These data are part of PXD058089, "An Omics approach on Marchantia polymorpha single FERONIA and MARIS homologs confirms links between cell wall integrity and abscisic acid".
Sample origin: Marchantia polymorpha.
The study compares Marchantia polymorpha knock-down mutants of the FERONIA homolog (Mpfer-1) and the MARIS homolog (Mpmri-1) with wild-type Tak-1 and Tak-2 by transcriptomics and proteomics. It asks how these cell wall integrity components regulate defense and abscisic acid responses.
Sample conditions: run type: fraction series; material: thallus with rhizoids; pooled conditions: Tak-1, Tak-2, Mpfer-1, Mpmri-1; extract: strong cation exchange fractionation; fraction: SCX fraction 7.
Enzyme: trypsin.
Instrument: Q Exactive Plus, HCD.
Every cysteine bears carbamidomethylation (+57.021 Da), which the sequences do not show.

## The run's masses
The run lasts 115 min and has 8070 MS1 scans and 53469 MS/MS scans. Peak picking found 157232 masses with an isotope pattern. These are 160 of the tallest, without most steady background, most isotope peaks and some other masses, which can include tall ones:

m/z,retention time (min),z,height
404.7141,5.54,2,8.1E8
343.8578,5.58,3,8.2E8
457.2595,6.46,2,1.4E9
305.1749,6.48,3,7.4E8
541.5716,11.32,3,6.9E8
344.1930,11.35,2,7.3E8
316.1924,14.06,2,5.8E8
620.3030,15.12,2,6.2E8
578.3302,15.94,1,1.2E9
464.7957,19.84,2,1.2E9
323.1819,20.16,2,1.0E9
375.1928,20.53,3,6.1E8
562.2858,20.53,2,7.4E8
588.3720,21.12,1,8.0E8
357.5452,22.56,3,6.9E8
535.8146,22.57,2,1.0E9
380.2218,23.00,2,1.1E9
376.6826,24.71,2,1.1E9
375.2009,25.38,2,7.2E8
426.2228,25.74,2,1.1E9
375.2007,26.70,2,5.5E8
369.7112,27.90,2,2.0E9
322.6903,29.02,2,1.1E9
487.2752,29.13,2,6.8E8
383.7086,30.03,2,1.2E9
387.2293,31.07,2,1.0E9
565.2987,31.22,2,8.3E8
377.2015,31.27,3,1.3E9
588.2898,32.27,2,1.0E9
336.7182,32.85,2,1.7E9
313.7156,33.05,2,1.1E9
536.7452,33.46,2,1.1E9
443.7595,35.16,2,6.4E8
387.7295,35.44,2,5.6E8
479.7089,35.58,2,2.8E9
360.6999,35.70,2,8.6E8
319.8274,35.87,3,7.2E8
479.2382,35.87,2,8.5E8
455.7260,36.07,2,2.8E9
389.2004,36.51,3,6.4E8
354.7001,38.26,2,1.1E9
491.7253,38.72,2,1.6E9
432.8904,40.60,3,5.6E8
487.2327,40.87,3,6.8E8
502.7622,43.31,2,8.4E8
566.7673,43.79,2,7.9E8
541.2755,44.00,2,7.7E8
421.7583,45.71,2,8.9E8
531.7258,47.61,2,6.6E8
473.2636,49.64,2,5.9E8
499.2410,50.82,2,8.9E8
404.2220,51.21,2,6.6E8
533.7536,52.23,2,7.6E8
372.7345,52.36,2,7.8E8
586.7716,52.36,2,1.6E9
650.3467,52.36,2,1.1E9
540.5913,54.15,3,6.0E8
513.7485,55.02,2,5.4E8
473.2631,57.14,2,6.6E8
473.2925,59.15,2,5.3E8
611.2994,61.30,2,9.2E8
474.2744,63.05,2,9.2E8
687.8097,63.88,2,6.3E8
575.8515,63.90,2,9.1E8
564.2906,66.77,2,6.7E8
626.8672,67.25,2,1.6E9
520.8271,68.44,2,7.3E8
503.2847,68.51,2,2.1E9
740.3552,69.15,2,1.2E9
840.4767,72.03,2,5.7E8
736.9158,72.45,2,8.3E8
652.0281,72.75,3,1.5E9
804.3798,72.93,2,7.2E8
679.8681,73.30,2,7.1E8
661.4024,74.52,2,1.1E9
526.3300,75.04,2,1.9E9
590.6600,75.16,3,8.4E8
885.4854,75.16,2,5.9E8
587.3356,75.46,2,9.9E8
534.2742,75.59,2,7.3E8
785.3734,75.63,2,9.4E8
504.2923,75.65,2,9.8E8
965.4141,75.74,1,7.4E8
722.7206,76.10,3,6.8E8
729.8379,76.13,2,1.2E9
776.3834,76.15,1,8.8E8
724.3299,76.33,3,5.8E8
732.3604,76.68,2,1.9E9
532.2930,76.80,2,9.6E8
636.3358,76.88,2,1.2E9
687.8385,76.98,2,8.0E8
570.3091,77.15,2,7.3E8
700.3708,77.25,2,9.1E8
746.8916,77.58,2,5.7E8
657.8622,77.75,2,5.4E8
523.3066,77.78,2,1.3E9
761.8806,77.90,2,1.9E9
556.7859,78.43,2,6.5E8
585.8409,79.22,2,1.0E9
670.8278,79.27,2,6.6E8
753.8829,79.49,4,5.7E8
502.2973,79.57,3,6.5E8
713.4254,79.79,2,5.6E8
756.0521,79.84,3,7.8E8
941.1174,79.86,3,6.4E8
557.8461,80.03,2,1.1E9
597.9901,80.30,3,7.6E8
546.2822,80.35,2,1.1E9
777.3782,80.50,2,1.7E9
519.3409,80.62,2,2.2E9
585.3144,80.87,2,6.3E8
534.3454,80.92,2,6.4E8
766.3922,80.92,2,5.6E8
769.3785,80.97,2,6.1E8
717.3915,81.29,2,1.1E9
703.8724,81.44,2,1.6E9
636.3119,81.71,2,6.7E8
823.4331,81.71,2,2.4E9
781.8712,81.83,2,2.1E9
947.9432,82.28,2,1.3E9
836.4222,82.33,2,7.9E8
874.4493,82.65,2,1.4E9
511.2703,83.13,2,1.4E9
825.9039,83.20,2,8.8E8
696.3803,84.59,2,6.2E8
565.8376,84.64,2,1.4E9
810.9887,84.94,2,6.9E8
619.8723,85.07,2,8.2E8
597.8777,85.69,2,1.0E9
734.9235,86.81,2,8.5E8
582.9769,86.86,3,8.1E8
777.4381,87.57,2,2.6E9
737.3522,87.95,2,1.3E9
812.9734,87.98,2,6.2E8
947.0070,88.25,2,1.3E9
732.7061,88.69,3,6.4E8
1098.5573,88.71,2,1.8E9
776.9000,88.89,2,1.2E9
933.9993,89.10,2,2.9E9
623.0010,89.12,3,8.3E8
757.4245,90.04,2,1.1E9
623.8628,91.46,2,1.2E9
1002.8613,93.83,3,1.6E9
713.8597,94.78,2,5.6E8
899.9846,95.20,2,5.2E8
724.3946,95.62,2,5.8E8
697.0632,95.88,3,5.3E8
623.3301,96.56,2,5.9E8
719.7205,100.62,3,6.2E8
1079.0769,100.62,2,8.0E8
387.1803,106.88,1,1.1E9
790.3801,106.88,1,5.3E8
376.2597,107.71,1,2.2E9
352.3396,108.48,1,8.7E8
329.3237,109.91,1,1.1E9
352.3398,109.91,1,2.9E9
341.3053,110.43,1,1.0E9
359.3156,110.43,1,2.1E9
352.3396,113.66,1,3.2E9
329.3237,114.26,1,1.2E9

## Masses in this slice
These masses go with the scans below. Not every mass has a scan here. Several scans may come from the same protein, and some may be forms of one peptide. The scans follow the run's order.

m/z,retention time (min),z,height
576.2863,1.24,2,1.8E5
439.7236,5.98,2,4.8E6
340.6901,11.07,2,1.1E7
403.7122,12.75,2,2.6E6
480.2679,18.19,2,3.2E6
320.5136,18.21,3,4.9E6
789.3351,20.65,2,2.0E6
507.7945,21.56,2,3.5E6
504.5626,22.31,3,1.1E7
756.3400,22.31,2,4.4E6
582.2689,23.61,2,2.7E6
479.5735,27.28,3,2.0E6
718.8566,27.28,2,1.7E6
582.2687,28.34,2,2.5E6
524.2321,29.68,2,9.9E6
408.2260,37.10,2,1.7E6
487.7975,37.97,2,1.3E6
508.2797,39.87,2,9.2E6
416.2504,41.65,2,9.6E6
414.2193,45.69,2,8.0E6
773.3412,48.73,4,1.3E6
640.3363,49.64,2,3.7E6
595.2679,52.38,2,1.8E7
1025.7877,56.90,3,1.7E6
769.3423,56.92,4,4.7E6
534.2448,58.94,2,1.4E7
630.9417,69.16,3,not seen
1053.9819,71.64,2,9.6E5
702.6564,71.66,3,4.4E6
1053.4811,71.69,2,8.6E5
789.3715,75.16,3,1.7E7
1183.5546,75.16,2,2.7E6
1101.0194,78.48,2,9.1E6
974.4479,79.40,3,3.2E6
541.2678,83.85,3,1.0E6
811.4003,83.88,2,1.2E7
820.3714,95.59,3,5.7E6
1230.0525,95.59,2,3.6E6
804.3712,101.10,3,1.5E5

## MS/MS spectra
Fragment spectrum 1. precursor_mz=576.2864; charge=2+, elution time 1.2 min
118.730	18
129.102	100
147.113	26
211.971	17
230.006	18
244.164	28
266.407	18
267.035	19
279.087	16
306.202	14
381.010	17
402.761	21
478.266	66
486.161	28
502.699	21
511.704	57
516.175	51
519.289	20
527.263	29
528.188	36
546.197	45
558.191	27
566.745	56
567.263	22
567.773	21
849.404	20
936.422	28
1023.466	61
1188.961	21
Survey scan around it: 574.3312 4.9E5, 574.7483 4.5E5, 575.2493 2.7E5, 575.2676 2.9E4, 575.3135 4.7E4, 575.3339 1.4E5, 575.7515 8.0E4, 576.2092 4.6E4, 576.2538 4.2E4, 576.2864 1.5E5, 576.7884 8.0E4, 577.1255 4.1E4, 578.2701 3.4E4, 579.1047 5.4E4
Suggested sequence: KSSTNDVSASR (high, 90%)
Ions assigned: y5 at 519.289 | y8 at 849.404 | y9 at 936.422 | y10 at 1023.466 | prec-17(2+) at 567.773

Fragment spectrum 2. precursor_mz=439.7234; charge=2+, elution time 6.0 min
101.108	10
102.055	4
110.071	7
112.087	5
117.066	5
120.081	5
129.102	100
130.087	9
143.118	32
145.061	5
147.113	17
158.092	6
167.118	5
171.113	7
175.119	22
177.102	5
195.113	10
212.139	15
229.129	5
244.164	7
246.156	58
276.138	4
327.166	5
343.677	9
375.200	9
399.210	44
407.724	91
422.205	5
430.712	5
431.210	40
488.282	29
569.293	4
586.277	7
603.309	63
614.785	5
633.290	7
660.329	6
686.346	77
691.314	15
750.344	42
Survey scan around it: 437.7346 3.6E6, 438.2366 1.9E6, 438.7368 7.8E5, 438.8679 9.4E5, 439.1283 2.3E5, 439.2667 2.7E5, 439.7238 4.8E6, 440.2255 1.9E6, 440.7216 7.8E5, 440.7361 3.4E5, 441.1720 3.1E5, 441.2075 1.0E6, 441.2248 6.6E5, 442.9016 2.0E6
Suggested sequence: KM[+15.9949]DLEAR (very high, 99%)
Ions assigned: y1 at 175.119 | y2 at 246.156 | y3 at 375.200 | y4 at 488.282 | y5 at 603.309 | y6 at 750.344 | b2 at 276.138 | b5 at 633.290 | y1-17 at 158.092 | y2-17 at 229.129 | y5-17 at 586.277 | y6-64 at 686.346 | b2-64 at 212.139 | b3-64 at 327.166 | b5-64 at 569.293 | a1 at 101.108 | prec-64(2+) at 407.724 | prec-17(2+) at 431.210 | Imm-E at 102.055 | Imm-R-17 at 112.087

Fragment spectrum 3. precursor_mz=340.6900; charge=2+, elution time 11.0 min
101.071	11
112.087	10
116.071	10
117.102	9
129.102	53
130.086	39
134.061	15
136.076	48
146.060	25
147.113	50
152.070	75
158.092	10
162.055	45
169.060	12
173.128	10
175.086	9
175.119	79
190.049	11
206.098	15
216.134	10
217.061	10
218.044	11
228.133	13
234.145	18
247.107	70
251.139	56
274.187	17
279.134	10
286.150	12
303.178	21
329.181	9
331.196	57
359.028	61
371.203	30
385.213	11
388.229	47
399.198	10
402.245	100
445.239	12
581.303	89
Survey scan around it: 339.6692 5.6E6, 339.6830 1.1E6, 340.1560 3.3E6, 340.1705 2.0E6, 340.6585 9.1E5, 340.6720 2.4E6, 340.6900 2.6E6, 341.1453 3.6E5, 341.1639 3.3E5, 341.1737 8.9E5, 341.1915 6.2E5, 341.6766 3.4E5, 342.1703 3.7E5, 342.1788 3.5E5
Suggested sequence: none found

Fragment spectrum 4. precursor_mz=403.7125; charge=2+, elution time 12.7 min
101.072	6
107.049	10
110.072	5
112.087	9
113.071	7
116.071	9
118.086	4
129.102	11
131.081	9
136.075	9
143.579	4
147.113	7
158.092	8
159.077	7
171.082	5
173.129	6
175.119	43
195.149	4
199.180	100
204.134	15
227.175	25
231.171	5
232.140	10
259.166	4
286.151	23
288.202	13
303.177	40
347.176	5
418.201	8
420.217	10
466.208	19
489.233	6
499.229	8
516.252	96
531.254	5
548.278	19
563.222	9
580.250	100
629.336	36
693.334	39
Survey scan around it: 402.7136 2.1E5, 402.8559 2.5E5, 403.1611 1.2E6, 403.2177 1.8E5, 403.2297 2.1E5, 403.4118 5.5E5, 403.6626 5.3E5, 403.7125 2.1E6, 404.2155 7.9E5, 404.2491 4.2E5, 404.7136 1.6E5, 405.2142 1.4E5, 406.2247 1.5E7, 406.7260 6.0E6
Suggested sequence: ILNSM[+15.9949]GR (very high, 99%)
Ions assigned: y1 at 175.119 | y2 at 232.140 | y4 at 466.208 | y5 at 580.250 | y6 at 693.334 | b2 at 227.175 | y1-17 at 158.092 | y5-64 at 516.252 | y5-17 at 563.222 | y6-64 at 629.336 | a2 at 199.180 | Imm-R-17 at 112.087

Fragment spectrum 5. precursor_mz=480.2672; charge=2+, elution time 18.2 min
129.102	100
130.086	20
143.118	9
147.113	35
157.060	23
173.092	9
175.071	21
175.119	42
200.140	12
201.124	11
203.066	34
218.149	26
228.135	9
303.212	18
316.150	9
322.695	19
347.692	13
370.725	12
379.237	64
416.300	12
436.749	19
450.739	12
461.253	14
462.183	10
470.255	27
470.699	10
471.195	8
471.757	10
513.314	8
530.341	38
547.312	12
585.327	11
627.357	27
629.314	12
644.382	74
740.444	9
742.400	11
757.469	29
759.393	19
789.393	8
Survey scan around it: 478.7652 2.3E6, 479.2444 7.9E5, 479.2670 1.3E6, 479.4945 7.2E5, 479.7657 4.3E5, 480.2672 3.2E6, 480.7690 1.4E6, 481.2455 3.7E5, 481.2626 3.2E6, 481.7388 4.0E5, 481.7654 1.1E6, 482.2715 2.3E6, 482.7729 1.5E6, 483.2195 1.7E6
Suggested sequence: SDLNNLKR (very high, 99%)
Ions assigned: y1 at 175.119 | y2 at 303.212 | y3 at 416.300 | y4 at 530.341 | y5 at 644.382 | y5(2+) at 322.695 | y6 at 757.469 | y6(2+) at 379.237 | y7(2+) at 436.749 | b2 at 203.066 | b3 at 316.150 | y4-17 at 513.314 | y5-17 at 627.357 | y6-17 at 740.444 | y6-17(2+) at 370.725 | a2 at 175.071 | prec-17(2+) at 471.757 | int. LN-28 at 200.140 | int. LN at 228.135

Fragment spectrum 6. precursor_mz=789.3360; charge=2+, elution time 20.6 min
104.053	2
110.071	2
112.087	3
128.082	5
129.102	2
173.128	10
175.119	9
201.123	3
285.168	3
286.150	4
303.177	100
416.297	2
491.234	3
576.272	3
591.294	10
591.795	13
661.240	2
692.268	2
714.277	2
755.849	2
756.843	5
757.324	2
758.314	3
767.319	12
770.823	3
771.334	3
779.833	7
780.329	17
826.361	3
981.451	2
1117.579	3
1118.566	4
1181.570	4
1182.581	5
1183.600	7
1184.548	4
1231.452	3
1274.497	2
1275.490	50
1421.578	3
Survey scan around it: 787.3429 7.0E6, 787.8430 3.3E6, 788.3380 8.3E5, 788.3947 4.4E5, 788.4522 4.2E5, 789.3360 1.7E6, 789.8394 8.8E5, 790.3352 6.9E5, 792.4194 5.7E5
Suggested sequence: no confident match

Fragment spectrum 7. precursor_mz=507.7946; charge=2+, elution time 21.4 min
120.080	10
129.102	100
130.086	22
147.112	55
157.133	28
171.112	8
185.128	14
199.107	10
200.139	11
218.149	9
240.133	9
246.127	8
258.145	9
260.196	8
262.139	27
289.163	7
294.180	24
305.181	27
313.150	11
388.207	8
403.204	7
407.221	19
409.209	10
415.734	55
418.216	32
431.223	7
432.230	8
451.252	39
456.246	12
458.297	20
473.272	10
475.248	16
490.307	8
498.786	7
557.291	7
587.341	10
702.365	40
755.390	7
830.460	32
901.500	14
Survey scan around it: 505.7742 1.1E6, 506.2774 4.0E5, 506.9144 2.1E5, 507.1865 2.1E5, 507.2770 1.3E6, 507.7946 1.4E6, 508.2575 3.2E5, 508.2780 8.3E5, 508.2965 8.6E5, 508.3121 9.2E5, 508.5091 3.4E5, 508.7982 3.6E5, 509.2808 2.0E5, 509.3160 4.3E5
Suggested sequence: LAKDEPTLK (very high, 99%)
Ions assigned: y1 at 147.112 | y2 at 260.196 | y4 at 458.297 | y5 at 587.341 | y6 at 702.365 | y7 at 830.460 | y7(2+) at 415.734 | y8 at 901.500 | y8(2+) at 451.252 | b2 at 185.128 | b5 at 557.291 | b7 at 755.390 | y1-18 at 129.102 | y1-17 at 130.086 | y7-17(2+) at 407.221 | a2 at 157.133 | prec-18(2+) at 498.786 | int. PT-28 at 171.112 | int. PT at 199.107 | int. AK at 200.139

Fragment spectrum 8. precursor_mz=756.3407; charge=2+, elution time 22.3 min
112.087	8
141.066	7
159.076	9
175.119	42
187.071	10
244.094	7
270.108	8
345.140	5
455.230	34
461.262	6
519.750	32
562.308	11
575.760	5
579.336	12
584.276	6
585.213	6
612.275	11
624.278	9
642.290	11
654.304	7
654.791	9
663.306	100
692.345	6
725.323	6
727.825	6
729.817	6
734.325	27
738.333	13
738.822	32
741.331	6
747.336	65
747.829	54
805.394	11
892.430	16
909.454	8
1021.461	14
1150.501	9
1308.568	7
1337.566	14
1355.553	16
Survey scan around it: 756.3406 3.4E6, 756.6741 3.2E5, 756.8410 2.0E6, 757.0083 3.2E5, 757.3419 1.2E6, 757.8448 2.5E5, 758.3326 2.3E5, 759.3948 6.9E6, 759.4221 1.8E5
Suggested sequence: GEGTEESNETFRR (very high, 99%)
Ions assigned: y1 at 175.119 | y4 at 579.336 | y7 at 909.454 | y7(2+) at 455.230 | y8(2+) at 519.750 | y9(2+) at 584.276 | y11(2+) at 663.306 | y12(2+) at 727.825 | b2 at 187.071 | b3 at 244.094 | b4 at 345.140 | b12 at 1337.566 | y3-17 at 461.262 | y4-17 at 562.308 | y6-17 at 805.394 | y7-17 at 892.430 | y8-17 at 1021.461 | y9-17 at 1150.501 | y9-17(2+) at 575.760 | y11-17 at 1308.568 | y11-18(2+) at 654.304 | y11-17(2+) at 654.791 | b6-18 at 585.213 | a2 at 159.076 | prec-18(2+) at 747.336 | prec-17(2+) at 747.829 | Imm-R-17 at 112.087

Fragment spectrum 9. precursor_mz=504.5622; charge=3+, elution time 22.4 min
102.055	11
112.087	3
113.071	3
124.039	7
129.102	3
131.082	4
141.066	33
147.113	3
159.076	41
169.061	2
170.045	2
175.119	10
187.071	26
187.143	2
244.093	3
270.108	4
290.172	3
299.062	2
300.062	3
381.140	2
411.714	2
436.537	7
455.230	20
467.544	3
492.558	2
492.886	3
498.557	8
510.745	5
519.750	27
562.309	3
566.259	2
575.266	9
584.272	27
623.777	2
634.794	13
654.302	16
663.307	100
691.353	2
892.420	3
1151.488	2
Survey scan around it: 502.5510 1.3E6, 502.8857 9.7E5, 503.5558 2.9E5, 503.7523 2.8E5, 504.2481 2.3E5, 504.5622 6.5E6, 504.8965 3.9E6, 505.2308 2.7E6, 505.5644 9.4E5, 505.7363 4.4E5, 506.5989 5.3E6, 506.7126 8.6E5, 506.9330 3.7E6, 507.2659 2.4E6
Same neutral mass as scan 8, at another charge and at about the same time. Recurring here: scan 8's b2, b3, y1, y7(2+), y8(2+), y9(2+) and y11(2+).
Suggested sequence: GEGTEESNETFRR (very high, 99%)
Ions assigned: y1 at 175.119 | y4(2+) at 290.172 | y6(2+) at 411.714 | y7(2+) at 455.230 | y8(2+) at 519.750 | y9(2+) at 584.272 | y10(2+) at 634.794 | y11(2+) at 663.307 | b2 at 187.071 | b3 at 244.093 | y4-17 at 562.309 | y5-17 at 691.353 | y7-17 at 892.420 | y8-18(2+) at 510.745 | y9-18(2+) at 575.266 | y11-18(2+) at 654.302 | b2-18 at 169.061 | a2 at 159.076 | prec-18(3+) at 498.557 | Imm-E at 102.055 | Imm-R-17 at 112.087

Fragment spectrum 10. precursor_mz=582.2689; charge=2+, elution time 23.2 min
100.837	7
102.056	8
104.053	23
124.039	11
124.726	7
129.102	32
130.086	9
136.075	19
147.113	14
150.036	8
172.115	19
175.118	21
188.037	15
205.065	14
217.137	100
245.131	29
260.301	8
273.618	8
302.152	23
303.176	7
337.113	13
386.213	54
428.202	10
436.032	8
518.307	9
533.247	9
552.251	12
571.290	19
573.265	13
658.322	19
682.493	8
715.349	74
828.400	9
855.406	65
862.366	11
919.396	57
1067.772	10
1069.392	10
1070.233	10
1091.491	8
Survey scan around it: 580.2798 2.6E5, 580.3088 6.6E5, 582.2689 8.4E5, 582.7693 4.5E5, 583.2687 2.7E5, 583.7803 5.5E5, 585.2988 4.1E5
Suggested sequence: MLGM[+15.9949]GSGQPNR (very high, 99%)
Ions assigned: y1 at 175.118 | y3 at 386.213 | y5 at 571.290 | y6 at 658.322 | y7 at 715.349 | y9 at 919.396 | b2 at 245.131 | b3 at 302.152 | y9-64 at 855.406 | a2 at 217.137 | prec-18(2+) at 573.265 | int. GM[+15.9949] at 205.065 | Imm-M at 104.053

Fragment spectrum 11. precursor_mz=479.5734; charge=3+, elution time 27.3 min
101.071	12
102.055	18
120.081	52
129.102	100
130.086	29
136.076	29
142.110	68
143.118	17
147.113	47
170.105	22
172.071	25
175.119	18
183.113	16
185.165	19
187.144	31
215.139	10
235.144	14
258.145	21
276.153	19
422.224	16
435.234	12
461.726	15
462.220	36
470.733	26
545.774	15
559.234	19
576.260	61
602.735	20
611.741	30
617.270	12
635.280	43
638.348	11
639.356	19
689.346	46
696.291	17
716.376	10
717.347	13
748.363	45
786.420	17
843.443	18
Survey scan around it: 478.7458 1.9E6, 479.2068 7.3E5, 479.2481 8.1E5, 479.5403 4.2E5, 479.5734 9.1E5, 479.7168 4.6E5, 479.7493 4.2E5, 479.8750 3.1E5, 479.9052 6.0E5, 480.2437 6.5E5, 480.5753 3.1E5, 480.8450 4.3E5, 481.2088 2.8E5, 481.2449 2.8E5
Suggested sequence: KCTSTGLLNGEEK (very high, 99%)
Ions assigned: y1 at 147.113 | y2 at 276.153 | y4 at 462.220 | y5 at 576.260 | y6 at 689.346 | b6 at 635.280 | b7 at 748.363 | y1-18 at 129.102 | y1-17 at 130.086 | y2-18 at 258.145 | y5-17 at 559.234 | b6-18 at 617.270 | b8-18 at 843.443 | b8-18(2+) at 422.224 | Imm-E at 102.055

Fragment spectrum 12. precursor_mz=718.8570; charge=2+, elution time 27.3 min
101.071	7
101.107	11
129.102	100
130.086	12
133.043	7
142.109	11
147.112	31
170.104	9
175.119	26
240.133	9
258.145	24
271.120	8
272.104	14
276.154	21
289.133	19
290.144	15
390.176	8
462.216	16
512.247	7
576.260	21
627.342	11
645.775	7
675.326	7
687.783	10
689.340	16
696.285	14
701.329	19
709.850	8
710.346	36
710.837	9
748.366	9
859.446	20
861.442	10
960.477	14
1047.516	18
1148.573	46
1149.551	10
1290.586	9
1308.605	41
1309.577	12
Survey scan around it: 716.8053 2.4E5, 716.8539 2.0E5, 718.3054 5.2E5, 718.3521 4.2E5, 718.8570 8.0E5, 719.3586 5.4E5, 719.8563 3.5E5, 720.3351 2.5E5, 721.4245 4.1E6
The same neutral mass as scan 11, at another charge and at about the same time. Shared peaks include that scan's b7, y1, y2, y4, y5 and y6.
Suggested sequence: KCTSTGLLNGEEK (very high, 99%)
Ions assigned: y1 at 147.112 | y2 at 276.154 | y4 at 462.216 | y5 at 576.260 | y6 at 689.340 | y8 at 859.446 | y9 at 960.477 | y10 at 1047.516 | y11 at 1148.573 | y12 at 1308.605 | b2 at 289.133 | b3 at 390.176 | b7 at 748.366 | b8 at 861.442 | b12 at 1290.586 | y1-18 at 129.102 | y1-17 at 130.086 | y2-18 at 258.145 | b2-18 at 271.120 | b2-17 at 272.104 | a1 at 101.107 | prec-18(2+) at 709.850 | prec-17(2+) at 710.346 | Imm-C(cam) at 133.043

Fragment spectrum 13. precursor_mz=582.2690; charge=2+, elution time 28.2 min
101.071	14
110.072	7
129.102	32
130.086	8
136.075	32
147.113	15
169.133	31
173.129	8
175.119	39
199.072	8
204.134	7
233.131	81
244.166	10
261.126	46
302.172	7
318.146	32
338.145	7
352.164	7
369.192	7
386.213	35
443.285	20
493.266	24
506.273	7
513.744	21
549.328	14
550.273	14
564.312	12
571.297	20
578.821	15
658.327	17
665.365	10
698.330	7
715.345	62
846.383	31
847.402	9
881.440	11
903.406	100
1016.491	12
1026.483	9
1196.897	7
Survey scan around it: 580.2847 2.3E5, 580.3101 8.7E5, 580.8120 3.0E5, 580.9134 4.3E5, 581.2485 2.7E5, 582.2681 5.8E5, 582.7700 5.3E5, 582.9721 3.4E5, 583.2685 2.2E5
The same precursor as scan 10, but 5 min later. A modification may sit on another residue here, which would move the fragments between the two sites. Shared peaks include that scan's y1, y3, y5, y6 and y7.
Suggested sequence: M[+15.9949]LGMGSGQPNR (very high, 99%)
Ions assigned: y1 at 175.119 | y3 at 386.213 | y5 at 571.297 | y6 at 658.327 | y7 at 715.345 | y8 at 846.383 | y9 at 903.406 | y10 at 1016.491 | b2 at 261.126 | b3 at 318.146 | y3-17 at 369.192 | a2 at 233.131 | Imm-Q at 101.071

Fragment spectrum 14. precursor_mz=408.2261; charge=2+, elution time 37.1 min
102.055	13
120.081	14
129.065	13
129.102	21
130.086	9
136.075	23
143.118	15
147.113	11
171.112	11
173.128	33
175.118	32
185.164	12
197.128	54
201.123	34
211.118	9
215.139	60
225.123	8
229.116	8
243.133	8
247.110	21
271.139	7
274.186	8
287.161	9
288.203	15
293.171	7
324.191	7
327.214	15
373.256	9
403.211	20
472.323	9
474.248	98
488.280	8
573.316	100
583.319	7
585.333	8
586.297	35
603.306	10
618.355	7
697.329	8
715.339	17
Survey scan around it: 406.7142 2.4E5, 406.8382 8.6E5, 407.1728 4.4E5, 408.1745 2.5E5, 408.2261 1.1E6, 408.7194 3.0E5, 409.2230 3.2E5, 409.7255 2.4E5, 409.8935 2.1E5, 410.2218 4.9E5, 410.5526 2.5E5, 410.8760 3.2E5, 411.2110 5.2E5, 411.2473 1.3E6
Suggested sequence: no reliable match

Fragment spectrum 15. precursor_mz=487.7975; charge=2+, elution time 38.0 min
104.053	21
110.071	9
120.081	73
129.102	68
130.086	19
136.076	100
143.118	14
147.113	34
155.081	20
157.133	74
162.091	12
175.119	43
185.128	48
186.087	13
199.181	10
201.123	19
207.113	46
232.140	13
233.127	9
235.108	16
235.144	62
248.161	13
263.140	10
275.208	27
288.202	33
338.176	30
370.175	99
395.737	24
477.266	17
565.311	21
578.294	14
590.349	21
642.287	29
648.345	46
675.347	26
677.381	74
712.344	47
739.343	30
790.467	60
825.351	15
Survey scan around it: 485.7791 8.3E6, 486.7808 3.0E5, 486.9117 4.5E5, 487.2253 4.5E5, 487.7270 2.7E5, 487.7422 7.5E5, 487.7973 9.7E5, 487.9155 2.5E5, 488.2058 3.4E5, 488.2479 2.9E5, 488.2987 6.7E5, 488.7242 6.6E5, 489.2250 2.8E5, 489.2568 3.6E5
Suggested sequence: ALISLSDKK (very high, 99%)
Ions assigned: y1 at 147.113 | y2 at 275.208 | y4 at 477.266 | y5 at 590.349 | y6 at 677.381 | y7 at 790.467 | y7(2+) at 395.737 | b2 at 185.128 | y1-18 at 129.102 | y1-17 at 130.086 | a2 at 157.133

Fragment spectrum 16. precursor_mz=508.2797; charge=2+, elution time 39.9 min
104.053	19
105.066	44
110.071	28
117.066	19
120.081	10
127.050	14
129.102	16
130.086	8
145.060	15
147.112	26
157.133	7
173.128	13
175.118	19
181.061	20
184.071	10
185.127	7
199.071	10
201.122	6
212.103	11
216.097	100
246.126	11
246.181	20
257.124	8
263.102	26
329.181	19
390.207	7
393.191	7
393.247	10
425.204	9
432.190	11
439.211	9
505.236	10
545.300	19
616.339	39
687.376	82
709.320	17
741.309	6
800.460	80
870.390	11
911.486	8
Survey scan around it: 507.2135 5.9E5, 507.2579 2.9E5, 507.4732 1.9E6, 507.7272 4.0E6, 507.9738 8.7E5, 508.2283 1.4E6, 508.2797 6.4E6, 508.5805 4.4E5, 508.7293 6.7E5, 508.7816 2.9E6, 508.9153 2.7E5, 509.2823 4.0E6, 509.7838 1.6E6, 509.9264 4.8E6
Suggested sequence: SQLAALQER (very high, 99%)
Ions assigned: y1 at 175.118 | y4 at 545.300 | y5 at 616.339 | y6 at 687.376 | y7 at 800.460 | b2 at 216.097 | b3 at 329.181 | y8-17 at 911.486 | b2-17 at 199.071 | int. LA-28 at 157.133 | int. LA at 185.127

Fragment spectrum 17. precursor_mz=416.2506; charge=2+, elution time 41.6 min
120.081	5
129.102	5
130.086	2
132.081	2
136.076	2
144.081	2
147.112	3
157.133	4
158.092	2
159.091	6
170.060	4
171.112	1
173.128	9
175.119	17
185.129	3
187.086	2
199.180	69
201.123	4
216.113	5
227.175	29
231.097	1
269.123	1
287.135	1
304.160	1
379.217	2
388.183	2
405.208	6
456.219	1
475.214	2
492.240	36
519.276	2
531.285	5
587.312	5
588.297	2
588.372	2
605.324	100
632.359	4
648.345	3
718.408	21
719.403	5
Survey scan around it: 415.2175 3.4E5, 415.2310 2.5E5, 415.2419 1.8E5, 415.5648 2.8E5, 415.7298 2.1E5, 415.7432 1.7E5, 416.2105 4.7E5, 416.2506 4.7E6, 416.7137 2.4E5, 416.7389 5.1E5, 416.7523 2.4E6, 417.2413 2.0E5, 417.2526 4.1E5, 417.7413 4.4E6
Suggested sequence: LLLSTER (very high, 99%)
Ions assigned: y1 at 175.119 | y2 at 304.160 | y3 at 405.208 | y4 at 492.240 | y5 at 605.324 | y6 at 718.408 | b2 at 227.175 | y1-17 at 158.092 | y2-17 at 287.135 | y3-17 at 388.183 | y4-17 at 475.214 | y5-18 at 587.312 | y5-17 at 588.297 | a2 at 199.180 | int. LS-28 at 173.128 | int. LS at 201.123 | int. TE at 231.097

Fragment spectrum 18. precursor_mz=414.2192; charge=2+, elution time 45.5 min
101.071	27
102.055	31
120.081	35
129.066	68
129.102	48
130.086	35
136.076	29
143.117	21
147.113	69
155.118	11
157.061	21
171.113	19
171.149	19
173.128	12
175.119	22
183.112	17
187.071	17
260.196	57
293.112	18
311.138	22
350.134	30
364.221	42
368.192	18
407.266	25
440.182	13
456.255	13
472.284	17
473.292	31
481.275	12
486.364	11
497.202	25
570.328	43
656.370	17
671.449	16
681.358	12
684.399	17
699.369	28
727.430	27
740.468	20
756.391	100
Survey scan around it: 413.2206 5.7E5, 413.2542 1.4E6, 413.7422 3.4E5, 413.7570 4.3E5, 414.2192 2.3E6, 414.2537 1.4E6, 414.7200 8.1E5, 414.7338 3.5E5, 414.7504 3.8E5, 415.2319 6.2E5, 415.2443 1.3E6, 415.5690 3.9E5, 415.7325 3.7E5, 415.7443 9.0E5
Suggested sequence: AGEYFIK (very high, 99%)
Ions assigned: y1 at 147.113 | y2 at 260.196 | y3 at 407.266 | y4 at 570.328 | y5 at 699.369 | y6 at 756.391 | b2 at 129.066 | y1-18 at 129.102 | y1-17 at 130.086 | y5-18 at 681.358 | a2 at 101.071 | int. GE at 187.071 | int. EY at 293.112 | int. YF at 311.138 | int. GEY at 350.134 | int. EYF at 440.182 | int. GEYF at 497.202 | Imm-E at 102.055 | Imm-F at 120.081 | Imm-Y at 136.076

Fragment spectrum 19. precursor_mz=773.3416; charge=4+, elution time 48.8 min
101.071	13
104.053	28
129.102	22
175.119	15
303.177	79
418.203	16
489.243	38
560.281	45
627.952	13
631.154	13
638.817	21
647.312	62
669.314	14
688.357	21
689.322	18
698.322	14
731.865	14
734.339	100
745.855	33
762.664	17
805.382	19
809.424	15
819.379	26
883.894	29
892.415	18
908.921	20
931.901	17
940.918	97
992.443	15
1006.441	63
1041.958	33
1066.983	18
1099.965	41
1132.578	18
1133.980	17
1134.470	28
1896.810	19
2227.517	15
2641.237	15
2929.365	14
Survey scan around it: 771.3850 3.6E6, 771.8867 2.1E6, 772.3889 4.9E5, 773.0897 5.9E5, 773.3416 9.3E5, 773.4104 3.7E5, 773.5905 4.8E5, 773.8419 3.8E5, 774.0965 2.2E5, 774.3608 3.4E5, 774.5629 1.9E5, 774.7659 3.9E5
Suggested sequence: KSSTNDVSASRDELM[+15.9949]EGGMADSASSAADQR via the M+1 peak (very high, 99%)
Ions assigned: y1 at 175.119 | y2 at 303.177 | y3 at 418.203 | y4 at 489.243 | y5 at 560.281 | y6 at 647.312 | y7 at 734.339 | y8 at 805.382 | y9 at 892.415 | b8 at 819.379 | b13(2+) at 689.322 | b14(2+) at 745.855 | b16(2+) at 883.894 | b18(2+) at 940.918 | b19(2+) at 1006.441 | b20(2+) at 1041.958 | b18-18(2+) at 931.901 | b22-18(2+) at 1133.980 | b22-17(2+) at 1134.470 | Imm-Q at 101.071 | Imm-M at 104.053

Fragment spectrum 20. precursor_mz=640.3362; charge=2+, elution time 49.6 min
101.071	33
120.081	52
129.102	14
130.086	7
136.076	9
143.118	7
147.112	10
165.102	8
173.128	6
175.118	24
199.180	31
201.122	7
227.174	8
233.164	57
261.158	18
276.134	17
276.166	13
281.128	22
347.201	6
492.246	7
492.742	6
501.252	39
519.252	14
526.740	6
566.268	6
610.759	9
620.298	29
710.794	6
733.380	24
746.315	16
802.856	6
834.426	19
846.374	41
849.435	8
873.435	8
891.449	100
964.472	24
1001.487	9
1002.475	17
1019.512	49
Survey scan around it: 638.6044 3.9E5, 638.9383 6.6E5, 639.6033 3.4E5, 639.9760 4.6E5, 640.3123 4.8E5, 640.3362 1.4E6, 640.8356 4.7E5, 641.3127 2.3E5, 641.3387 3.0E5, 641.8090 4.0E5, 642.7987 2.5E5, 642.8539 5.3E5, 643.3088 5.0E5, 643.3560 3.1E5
Suggested sequence: IFQGTLTNETR (very high, 99%)
Ions assigned: y1 at 175.118 | y2 at 276.166 | y4 at 519.252 | y5 at 620.298 | y6 at 733.380 | y7 at 834.426 | y8 at 891.449 | y9 at 1019.512 | b2 at 261.158 | y8-18 at 873.435 | y9-18 at 1001.487 | y9-17 at 1002.475 | y9-18(2+) at 501.252 | a2 at 233.164 | int. FQ at 276.134 | Imm-Q at 101.071 | Imm-F at 120.081

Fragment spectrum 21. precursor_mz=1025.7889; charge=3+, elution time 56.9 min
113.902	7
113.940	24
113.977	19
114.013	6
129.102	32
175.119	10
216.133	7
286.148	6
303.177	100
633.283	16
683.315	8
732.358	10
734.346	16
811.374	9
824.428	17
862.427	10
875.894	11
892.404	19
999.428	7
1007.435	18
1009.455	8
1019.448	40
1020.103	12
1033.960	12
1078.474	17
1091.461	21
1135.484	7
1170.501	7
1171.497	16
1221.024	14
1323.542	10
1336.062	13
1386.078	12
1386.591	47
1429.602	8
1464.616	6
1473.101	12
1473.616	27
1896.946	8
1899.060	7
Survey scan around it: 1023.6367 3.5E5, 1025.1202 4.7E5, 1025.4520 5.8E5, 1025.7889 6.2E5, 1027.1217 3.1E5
Suggested sequence: KSSTNDVSASRDELMEGGMADSASSAADQR via the M+2 peak (high, 90%)
Ions assigned: y1 at 175.119 | y2 at 303.177 | y7 at 734.346 | y9 at 892.404 | y10 at 1007.435 | y11 at 1078.474 | y14 at 1323.542 | y23(2+) at 1171.497 | y24(2+) at 1221.024 | y28(2+) at 1429.602 | y29(2+) at 1473.101 | b2 at 216.133 | b6 at 633.283 | b7 at 732.358 | b15(2+) at 811.374 | b16(2+) at 875.894 | b20(2+) at 1033.960 | b21(2+) at 1091.461 | b23(2+) at 1170.501 | b28(2+) at 1386.078 | y2-17 at 286.148 | y29-17(2+) at 1464.616 | prec-17(3+) at 1019.448 | b28(2+)+i at 1386.591

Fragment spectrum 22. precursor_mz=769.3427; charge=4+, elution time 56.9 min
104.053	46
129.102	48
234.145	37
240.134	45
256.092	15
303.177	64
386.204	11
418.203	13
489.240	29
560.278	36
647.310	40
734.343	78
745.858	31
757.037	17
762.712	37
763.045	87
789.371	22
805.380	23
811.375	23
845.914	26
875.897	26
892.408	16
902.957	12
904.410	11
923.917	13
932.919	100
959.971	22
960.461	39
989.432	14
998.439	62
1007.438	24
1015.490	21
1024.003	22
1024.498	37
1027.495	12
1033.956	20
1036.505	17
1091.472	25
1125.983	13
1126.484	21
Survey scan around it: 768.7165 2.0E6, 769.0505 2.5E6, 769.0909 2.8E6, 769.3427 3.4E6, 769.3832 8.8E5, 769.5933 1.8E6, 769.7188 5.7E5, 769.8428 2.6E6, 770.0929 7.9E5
Suggested sequence: KSSTNDVSASRDELMEGGMADSASSAADQR via the M+1 peak (very high, 99%)
Ions assigned: y2 at 303.177 | y3 at 418.203 | y4 at 489.240 | y5 at 560.278 | y6 at 647.310 | y7 at 734.343 | y8 at 805.380 | y9 at 892.408 | y10 at 1007.438 | b14(2+) at 745.858 | b15(2+) at 811.375 | b16(2+) at 875.897 | b17(2+) at 904.410 | b18(2+) at 932.919 | b19(2+) at 998.439 | b20(2+) at 1033.956 | b21(2+) at 1091.472 | y10-18 at 989.432 | b4-18 at 386.204 | b18-18(2+) at 923.917 | b22-18(2+) at 1125.983 | Imm-M at 104.053 | b22-18(2+)+i at 1126.484

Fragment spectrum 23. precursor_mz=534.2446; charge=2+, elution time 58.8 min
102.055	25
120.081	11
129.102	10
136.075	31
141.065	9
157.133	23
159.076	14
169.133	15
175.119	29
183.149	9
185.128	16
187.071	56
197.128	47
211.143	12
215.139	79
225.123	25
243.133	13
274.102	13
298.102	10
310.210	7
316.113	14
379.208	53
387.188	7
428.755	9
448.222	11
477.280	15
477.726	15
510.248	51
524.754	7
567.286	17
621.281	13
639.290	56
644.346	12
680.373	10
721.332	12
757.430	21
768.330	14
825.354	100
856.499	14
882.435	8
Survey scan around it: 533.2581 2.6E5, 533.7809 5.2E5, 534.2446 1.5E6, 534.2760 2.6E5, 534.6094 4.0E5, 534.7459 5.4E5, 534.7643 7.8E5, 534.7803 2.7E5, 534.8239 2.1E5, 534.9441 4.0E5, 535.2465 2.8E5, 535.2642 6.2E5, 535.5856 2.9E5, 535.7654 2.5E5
Suggested sequence: ELGEEMGFR (very high, 99%)
Ions assigned: y1 at 175.119 | y3 at 379.208 | y4 at 510.248 | y5 at 639.290 | y6 at 768.330 | y7 at 825.354 | b2 at 243.133 | y5-18 at 621.281 | b2-18 at 225.123 | a1 at 102.055 | a2 at 215.139 | int. GE-28 at 159.076 | int. GE at 187.071 | int. GEE-18 at 298.102 | int. GEE at 316.113 | Imm-F at 120.081

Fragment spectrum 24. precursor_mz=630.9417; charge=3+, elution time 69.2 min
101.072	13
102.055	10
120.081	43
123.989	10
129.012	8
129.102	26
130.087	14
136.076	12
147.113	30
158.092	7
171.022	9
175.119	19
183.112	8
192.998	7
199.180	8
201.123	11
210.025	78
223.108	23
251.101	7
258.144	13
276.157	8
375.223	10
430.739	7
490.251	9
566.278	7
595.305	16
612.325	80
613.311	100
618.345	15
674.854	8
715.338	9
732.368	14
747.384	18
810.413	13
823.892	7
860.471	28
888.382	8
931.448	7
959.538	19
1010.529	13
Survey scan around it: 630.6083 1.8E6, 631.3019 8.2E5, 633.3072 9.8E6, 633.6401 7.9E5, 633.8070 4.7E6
Suggested sequence: no peptide assigned

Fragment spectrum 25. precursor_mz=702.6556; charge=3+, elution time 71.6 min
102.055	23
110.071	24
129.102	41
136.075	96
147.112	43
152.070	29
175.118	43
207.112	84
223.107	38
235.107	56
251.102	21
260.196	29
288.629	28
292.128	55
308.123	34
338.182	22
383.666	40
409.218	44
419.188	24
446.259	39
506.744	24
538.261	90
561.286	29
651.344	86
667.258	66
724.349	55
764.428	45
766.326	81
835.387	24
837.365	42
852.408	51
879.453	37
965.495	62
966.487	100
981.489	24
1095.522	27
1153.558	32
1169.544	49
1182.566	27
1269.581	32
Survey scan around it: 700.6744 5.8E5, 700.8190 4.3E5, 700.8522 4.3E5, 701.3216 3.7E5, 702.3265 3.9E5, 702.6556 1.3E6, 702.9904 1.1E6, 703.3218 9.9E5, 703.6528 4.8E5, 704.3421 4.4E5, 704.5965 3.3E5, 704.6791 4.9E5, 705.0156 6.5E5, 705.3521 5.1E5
Suggested sequence: HTNPCGVASSESDLLEAYR (very high, 99%)
Ions assigned: y1 at 175.118 | y2 at 338.182 | y3 at 409.218 | y4 at 538.261 | y5 at 651.344 | y6 at 764.428 | y7 at 879.453 | y8 at 966.487 | y9 at 1095.522 | y10 at 1182.566 | y11 at 1269.581 | b6 at 667.258 | b7 at 766.326 | b7(2+) at 383.666 | b8 at 837.365 | b8(2+) at 419.188 | int. AY-28 at 207.112 | int. AY at 235.107 | Imm-E at 102.055 | Imm-H at 110.071 | Imm-Y at 136.075

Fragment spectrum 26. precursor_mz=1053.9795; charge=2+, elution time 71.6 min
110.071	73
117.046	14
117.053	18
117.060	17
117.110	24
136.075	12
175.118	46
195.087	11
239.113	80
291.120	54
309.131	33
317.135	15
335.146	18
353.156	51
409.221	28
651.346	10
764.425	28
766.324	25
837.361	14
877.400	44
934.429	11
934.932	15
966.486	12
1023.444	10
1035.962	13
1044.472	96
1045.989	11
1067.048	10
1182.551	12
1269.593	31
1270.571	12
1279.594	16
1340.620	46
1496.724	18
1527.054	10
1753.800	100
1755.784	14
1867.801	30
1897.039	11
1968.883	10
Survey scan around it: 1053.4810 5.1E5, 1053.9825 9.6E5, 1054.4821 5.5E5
Suggested sequence: HTNPCGVASSESDLLEAYR via the M+1 peak (very high, 99%)
Ions assigned: y1 at 175.118 | y3 at 409.221 | y5 at 651.346 | y6 at 764.425 | y8 at 966.486 | y10 at 1182.551 | y11 at 1269.593 | y12 at 1340.620 | y14 at 1496.724 | y16 at 1753.800 | y16(2+) at 877.400 | y17(2+) at 934.429 | y18 at 1968.883 | b2 at 239.113 | b3 at 353.156 | b7 at 766.324 | b8 at 837.361 | b3-18 at 335.146 | prec-18(2+) at 1044.472 | Imm-H at 110.071 | Imm-Y at 136.075 | y17(2+)+i at 934.932

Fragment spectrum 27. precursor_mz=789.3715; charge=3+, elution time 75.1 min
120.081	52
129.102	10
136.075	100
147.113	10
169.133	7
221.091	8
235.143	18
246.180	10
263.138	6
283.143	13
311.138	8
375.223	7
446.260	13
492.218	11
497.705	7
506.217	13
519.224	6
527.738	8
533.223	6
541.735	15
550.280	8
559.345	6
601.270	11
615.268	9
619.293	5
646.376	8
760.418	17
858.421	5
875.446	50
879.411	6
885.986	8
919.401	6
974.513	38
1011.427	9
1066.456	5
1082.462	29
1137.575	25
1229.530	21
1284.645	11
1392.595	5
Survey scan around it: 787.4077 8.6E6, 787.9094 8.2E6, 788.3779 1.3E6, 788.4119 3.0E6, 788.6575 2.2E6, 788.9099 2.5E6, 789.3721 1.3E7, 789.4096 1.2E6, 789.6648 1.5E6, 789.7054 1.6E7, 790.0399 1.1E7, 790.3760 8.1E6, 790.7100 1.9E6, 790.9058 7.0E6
Suggested sequence: YGENPHQNAAFYVDNSLAEVK (very high, 99%)
Ions assigned: y1 at 147.113 | y2 at 246.180 | y3 at 375.223 | y4 at 446.260 | y5 at 559.345 | y6 at 646.376 | y7 at 760.418 | y8 at 875.446 | y9 at 974.513 | y10 at 1137.575 | y11 at 1284.645 | b2 at 221.091 | b9 at 1011.427 | b9(2+) at 506.217 | b10 at 1082.462 | b10(2+) at 541.735 | b11 at 1229.530 | b11(2+) at 615.268 | b12 at 1392.595 | y1-18 at 129.102 | y8-17 at 858.421 | b9-17(2+) at 497.705 | b10-17(2+) at 533.223 | int. YV-28 at 235.143 | int. YV at 263.138 | int. FY-28 at 283.143 | int. FY at 311.138 | int. PHQNAA at 619.293 | Imm-F at 120.081 | Imm-Y at 136.075

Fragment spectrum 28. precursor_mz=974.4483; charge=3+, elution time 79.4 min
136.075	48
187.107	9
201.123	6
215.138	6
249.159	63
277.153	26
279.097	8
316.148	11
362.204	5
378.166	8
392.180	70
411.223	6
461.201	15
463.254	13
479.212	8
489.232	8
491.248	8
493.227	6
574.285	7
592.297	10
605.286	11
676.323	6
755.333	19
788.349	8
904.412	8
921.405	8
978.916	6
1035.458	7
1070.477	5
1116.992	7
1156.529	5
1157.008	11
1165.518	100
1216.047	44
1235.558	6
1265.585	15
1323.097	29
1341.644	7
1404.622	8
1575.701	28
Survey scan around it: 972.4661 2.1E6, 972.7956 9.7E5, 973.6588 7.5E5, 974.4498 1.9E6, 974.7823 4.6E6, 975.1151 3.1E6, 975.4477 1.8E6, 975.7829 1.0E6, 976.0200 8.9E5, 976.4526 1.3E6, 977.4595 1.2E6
Suggested sequence: IYDVTPYLDEHPGGESMLNNAGGENTK (very high, 99%)
Ions assigned: y3 at 362.204 | y6 at 605.286 | y7 at 676.323 | y9 at 904.412 | y12 at 1235.558 | y16 at 1575.701 | y16(2+) at 788.349 | y18(2+) at 921.405 | y19(2+) at 978.916 | y20(2+) at 1035.458 | y21(2+) at 1116.992 | y22(2+) at 1165.518 | y24(2+) at 1265.585 | y25(2+) at 1323.097 | y26(2+) at 1404.622 | b2 at 277.153 | b3 at 392.180 | b4 at 491.248 | b5 at 592.297 | b23(2+) at 1216.047 | y22-17(2+) at 1157.008 | b5-18 at 574.285 | a2 at 249.159 | a4 at 463.254 | int. VT at 201.123 | int. YD at 279.097 | int. DVT at 316.148 | int. YDV at 378.166 | int. YDVT at 479.212 | int. PYLD at 489.232 | int. PYLDEH at 755.333 | Imm-Y at 136.075

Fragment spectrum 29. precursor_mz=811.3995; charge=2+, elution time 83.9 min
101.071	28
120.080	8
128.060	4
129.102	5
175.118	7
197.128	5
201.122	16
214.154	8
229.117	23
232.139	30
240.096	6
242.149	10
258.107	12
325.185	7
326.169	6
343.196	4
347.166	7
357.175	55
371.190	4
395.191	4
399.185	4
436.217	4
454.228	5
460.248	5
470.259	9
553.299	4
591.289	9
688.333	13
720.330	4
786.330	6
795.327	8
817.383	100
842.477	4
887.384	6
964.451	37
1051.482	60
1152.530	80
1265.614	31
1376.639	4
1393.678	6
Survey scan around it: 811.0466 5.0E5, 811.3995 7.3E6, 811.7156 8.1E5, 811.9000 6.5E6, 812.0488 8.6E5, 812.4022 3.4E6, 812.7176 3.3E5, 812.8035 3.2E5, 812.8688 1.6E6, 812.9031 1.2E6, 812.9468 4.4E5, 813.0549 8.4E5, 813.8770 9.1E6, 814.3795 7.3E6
Suggested sequence: VEQLTSFPEMLDGR (very high, 99%)
Ions assigned: y1 at 175.118 | y2 at 232.139 | y3 at 347.166 | y4 at 460.248 | y5 at 591.289 | y6 at 720.330 | y7 at 817.383 | y8 at 964.451 | y9 at 1051.482 | y10 at 1152.530 | y11 at 1265.614 | y12 at 1393.678 | b2 at 229.117 | b3 at 357.175 | b4 at 470.259 | y12-17 at 1376.639 | y12-18(2+) at 688.333 | b5-18 at 553.299 | a2 at 201.122 | int. QL-28 at 214.154 | int. EQ-18 at 240.096 | int. QL at 242.149 | int. EQ at 258.107 | int. QLT-18 at 325.185 | int. QLT at 343.196 | int. EQL at 371.190 | Imm-Q at 101.071 | Imm-F at 120.080

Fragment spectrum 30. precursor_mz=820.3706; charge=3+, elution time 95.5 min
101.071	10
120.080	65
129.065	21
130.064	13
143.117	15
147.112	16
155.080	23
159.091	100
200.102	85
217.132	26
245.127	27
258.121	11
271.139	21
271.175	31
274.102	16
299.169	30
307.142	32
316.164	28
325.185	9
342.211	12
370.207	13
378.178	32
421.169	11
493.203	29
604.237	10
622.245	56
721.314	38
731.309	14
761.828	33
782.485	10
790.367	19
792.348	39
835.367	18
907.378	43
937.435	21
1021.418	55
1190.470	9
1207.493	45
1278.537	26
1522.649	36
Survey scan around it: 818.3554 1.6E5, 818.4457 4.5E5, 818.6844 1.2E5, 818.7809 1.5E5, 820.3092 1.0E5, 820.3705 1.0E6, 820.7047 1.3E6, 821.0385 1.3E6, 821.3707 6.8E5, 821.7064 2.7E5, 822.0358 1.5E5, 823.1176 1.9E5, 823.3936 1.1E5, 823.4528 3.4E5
Suggested sequence: GAAVASDAFFPFAWNDAVEDACK (very high, 99%)
Ions assigned: y1 at 147.112 | y2 at 307.142 | y3 at 378.178 | y4 at 493.203 | y5 at 622.245 | y6 at 721.314 | y7 at 792.348 | y8 at 907.378 | y9 at 1021.418 | y10 at 1207.493 | y11 at 1278.537 | y13 at 1522.649 | y13(2+) at 761.828 | y14(2+) at 835.367 | b2 at 129.065 | b3 at 200.102 | b4 at 299.169 | b5 at 370.207 | b9 at 790.367 | b10 at 937.435 | y5-18 at 604.237 | y10-17 at 1190.470 | a2 at 101.071 | a4 at 271.175 | a5 at 342.211 | int. FP-28 at 217.132 | int. FP at 245.127 | int. AW at 258.121 | int. ASD at 274.102 | int. PFA at 316.164 | int. SDAF at 421.169 | int. PFAWND at 731.309 | Imm-F at 120.080 | Imm-W at 159.091

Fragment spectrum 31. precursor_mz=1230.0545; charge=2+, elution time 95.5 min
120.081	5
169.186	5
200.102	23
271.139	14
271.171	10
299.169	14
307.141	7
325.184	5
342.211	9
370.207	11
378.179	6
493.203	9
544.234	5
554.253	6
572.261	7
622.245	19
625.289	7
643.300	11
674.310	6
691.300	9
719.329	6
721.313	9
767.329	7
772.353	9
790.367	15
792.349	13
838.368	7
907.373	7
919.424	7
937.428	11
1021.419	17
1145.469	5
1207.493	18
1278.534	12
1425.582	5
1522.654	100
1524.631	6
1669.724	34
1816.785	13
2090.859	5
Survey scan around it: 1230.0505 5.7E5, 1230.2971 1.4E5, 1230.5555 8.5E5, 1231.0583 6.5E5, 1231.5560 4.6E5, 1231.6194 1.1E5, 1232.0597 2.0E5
Same neutral mass as scan 30, in a different charge state and at about the same time. Recurring here: scan 30's y5, y6, y7, y8, y9, y10, y11 and y13.
Suggested sequence: GAAVASDAFFPFAWNDAVEDACK (very high, 99%)
Ions assigned: y2 at 307.141 | y3 at 378.179 | y4 at 493.203 | y5 at 622.245 | y6 at 721.313 | y7 at 792.349 | y8 at 907.373 | y9 at 1021.419 | y10 at 1207.493 | y11 at 1278.534 | y13 at 1522.654 | y14 at 1669.724 | y15 at 1816.785 | b3 at 200.102 | b4 at 299.169 | b5 at 370.207 | b7 at 572.261 | b8 at 643.300 | b9 at 790.367 | b10 at 937.428 | b7-18 at 554.253 | b8-18 at 625.289 | b9-18 at 772.353 | b10-18 at 919.424 | a5 at 342.211 | Imm-F at 120.081

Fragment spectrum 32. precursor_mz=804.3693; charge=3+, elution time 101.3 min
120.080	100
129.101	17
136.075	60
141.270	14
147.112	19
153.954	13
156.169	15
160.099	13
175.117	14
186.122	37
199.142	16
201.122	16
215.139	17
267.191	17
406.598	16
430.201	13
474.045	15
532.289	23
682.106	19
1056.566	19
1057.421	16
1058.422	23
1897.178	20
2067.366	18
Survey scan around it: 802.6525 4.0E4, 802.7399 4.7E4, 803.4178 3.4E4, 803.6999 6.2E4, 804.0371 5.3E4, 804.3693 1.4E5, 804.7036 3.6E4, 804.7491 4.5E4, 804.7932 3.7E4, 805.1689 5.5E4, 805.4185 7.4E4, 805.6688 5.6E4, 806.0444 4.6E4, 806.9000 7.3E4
Suggested sequence: unknown

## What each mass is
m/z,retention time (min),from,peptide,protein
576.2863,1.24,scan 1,KSSTNDVSASR,Vesicle transport v-SNARE N-terminal domain-containing protein (A0AAF6APK3)
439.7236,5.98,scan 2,KM[+15.9949]DLEAR,Vesicle transport v-SNARE N-terminal domain-containing protein (A0AAF6APK3)
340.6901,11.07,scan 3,unlabelled,-
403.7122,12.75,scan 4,ILNSM[+15.9949]GR,Vesicle transport v-SNARE N-terminal domain-containing protein (A0AAF6APK3)
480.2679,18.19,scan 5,SDLNNLKR,Vesicle transport v-SNARE N-terminal domain-containing protein (A0AAF6APK3)
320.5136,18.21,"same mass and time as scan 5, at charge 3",SDLNNLKR,Vesicle transport v-SNARE N-terminal domain-containing protein (A0AAF6APK3)
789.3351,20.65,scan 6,unlabelled,-
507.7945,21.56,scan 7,LAKDEPTLK,"Lipoyl synthase, mitochondrial (A0A2R6XIR1)"
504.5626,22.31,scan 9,GEGTEESNETFRR,MGS-like domain-containing protein (A0A176VTH2)
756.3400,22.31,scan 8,GEGTEESNETFRR,MGS-like domain-containing protein (A0A176VTH2)
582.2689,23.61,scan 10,MLGM[+15.9949]GSGQPNR,MGS-like domain-containing protein (A0A176VTH2)
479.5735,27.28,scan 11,KCTSTGLLNGEEK,Vesicle transport v-SNARE N-terminal domain-containing protein (A0AAF6APK3)
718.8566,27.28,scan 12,KCTSTGLLNGEEK,Vesicle transport v-SNARE N-terminal domain-containing protein (A0AAF6APK3)
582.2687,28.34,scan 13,M[+15.9949]LGMGSGQPNR,MGS-like domain-containing protein (A0A176VTH2)
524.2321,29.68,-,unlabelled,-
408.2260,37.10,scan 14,unlabelled,-
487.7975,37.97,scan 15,ALISLSDKK,MGS-like domain-containing protein (A0A176VTH2)
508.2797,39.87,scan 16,SQLAALQER,"Lipoyl synthase, mitochondrial (A0A2R6XIR1)"
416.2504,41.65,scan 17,LLLSTER,Vesicle transport v-SNARE N-terminal domain-containing protein (A0AAF6APK3)
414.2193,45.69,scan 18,AGEYFIK,"Lipoyl synthase, mitochondrial (A0A2R6XIR1)"
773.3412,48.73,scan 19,KSSTNDVSASRDELM[+15.9949]EGGMADSASSAADQR via the M+1 peak,Vesicle transport v-SNARE N-terminal domain-containing protein (A0AAF6APK3)
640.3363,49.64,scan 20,IFQGTLTNETR,ubiquitinyl hydrolase 1 (A0A176W0E8)
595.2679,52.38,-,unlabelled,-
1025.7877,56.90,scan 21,KSSTNDVSASRDELMEGGMADSASSAADQR via the M+2 peak,Vesicle transport v-SNARE N-terminal domain-containing protein (A0AAF6APK3)
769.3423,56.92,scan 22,KSSTNDVSASRDELMEGGMADSASSAADQR via the M+1 peak,Vesicle transport v-SNARE N-terminal domain-containing protein (A0AAF6APK3)
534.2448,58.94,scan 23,ELGEEMGFR,"Lipoyl synthase, mitochondrial (A0A2R6XIR1)"
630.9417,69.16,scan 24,unlabelled,-
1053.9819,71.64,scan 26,HTNPCGVASSESDLLEAYR via the M+1 peak,MGS-like domain-containing protein (A0A176VTH2)
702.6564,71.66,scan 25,HTNPCGVASSESDLLEAYR,MGS-like domain-containing protein (A0A176VTH2)
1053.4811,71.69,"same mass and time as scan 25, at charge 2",HTNPCGVASSESDLLEAYR,MGS-like domain-containing protein (A0A176VTH2)
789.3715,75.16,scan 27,YGENPHQNAAFYVDNSLAEVK,MGS-like domain-containing protein (A0A176VTH2)
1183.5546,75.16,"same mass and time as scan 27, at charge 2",YGENPHQNAAFYVDNSLAEVK,MGS-like domain-containing protein (A0A176VTH2)
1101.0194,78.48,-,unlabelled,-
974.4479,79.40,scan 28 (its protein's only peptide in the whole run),IYDVTPYLDEHPGGESMLNNAGGENTK,Cytochrome b5 heme-binding domain-containing protein (A0A2R6W2E1) (rests on one peptide)
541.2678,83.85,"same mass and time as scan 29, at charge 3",VEQLTSFPEMLDGR,MGS-like domain-containing protein (A0A176VTH2)
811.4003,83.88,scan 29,VEQLTSFPEMLDGR,MGS-like domain-containing protein (A0A176VTH2)
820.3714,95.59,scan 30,GAAVASDAFFPFAWNDAVEDACK,MGS-like domain-containing protein (A0A176VTH2)
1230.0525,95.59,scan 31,GAAVASDAFFPFAWNDAVEDACK,MGS-like domain-containing protein (A0A176VTH2)
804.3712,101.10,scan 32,unlabelled,-

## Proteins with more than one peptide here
- Scans 1, 2, 4, 5, 11, 12, 17, 19, 21 and 22: 7 peptides of Vesicle transport v-SNARE N-terminal domain-containing protein (Mp_1g12970, A0AAF6APK3). These scans cover residues 22-34, 54-60, 79-86, 90-119, 122-128 and 184-190 of its 223 residues.
- Scans 7, 16, 18 and 23: 4 peptides of Lipoyl synthase, mitochondrial (MARPO_0013s0196, A0A2R6XIR1). These scans cover residues 36-53, 335-343 and 357-363 of its 381 residues.
- Scans 8, 9, 10, 13, 15, 25, 26, 27, 29, 30 and 31: 7 peptides of MGS-like domain-containing protein (AXG93_961s1090, A0A176VTH2). These scans cover residues 95-103, 139-152, 250-262, 311-331, 374-392, 535-545 and 562-584 of its 670 residues.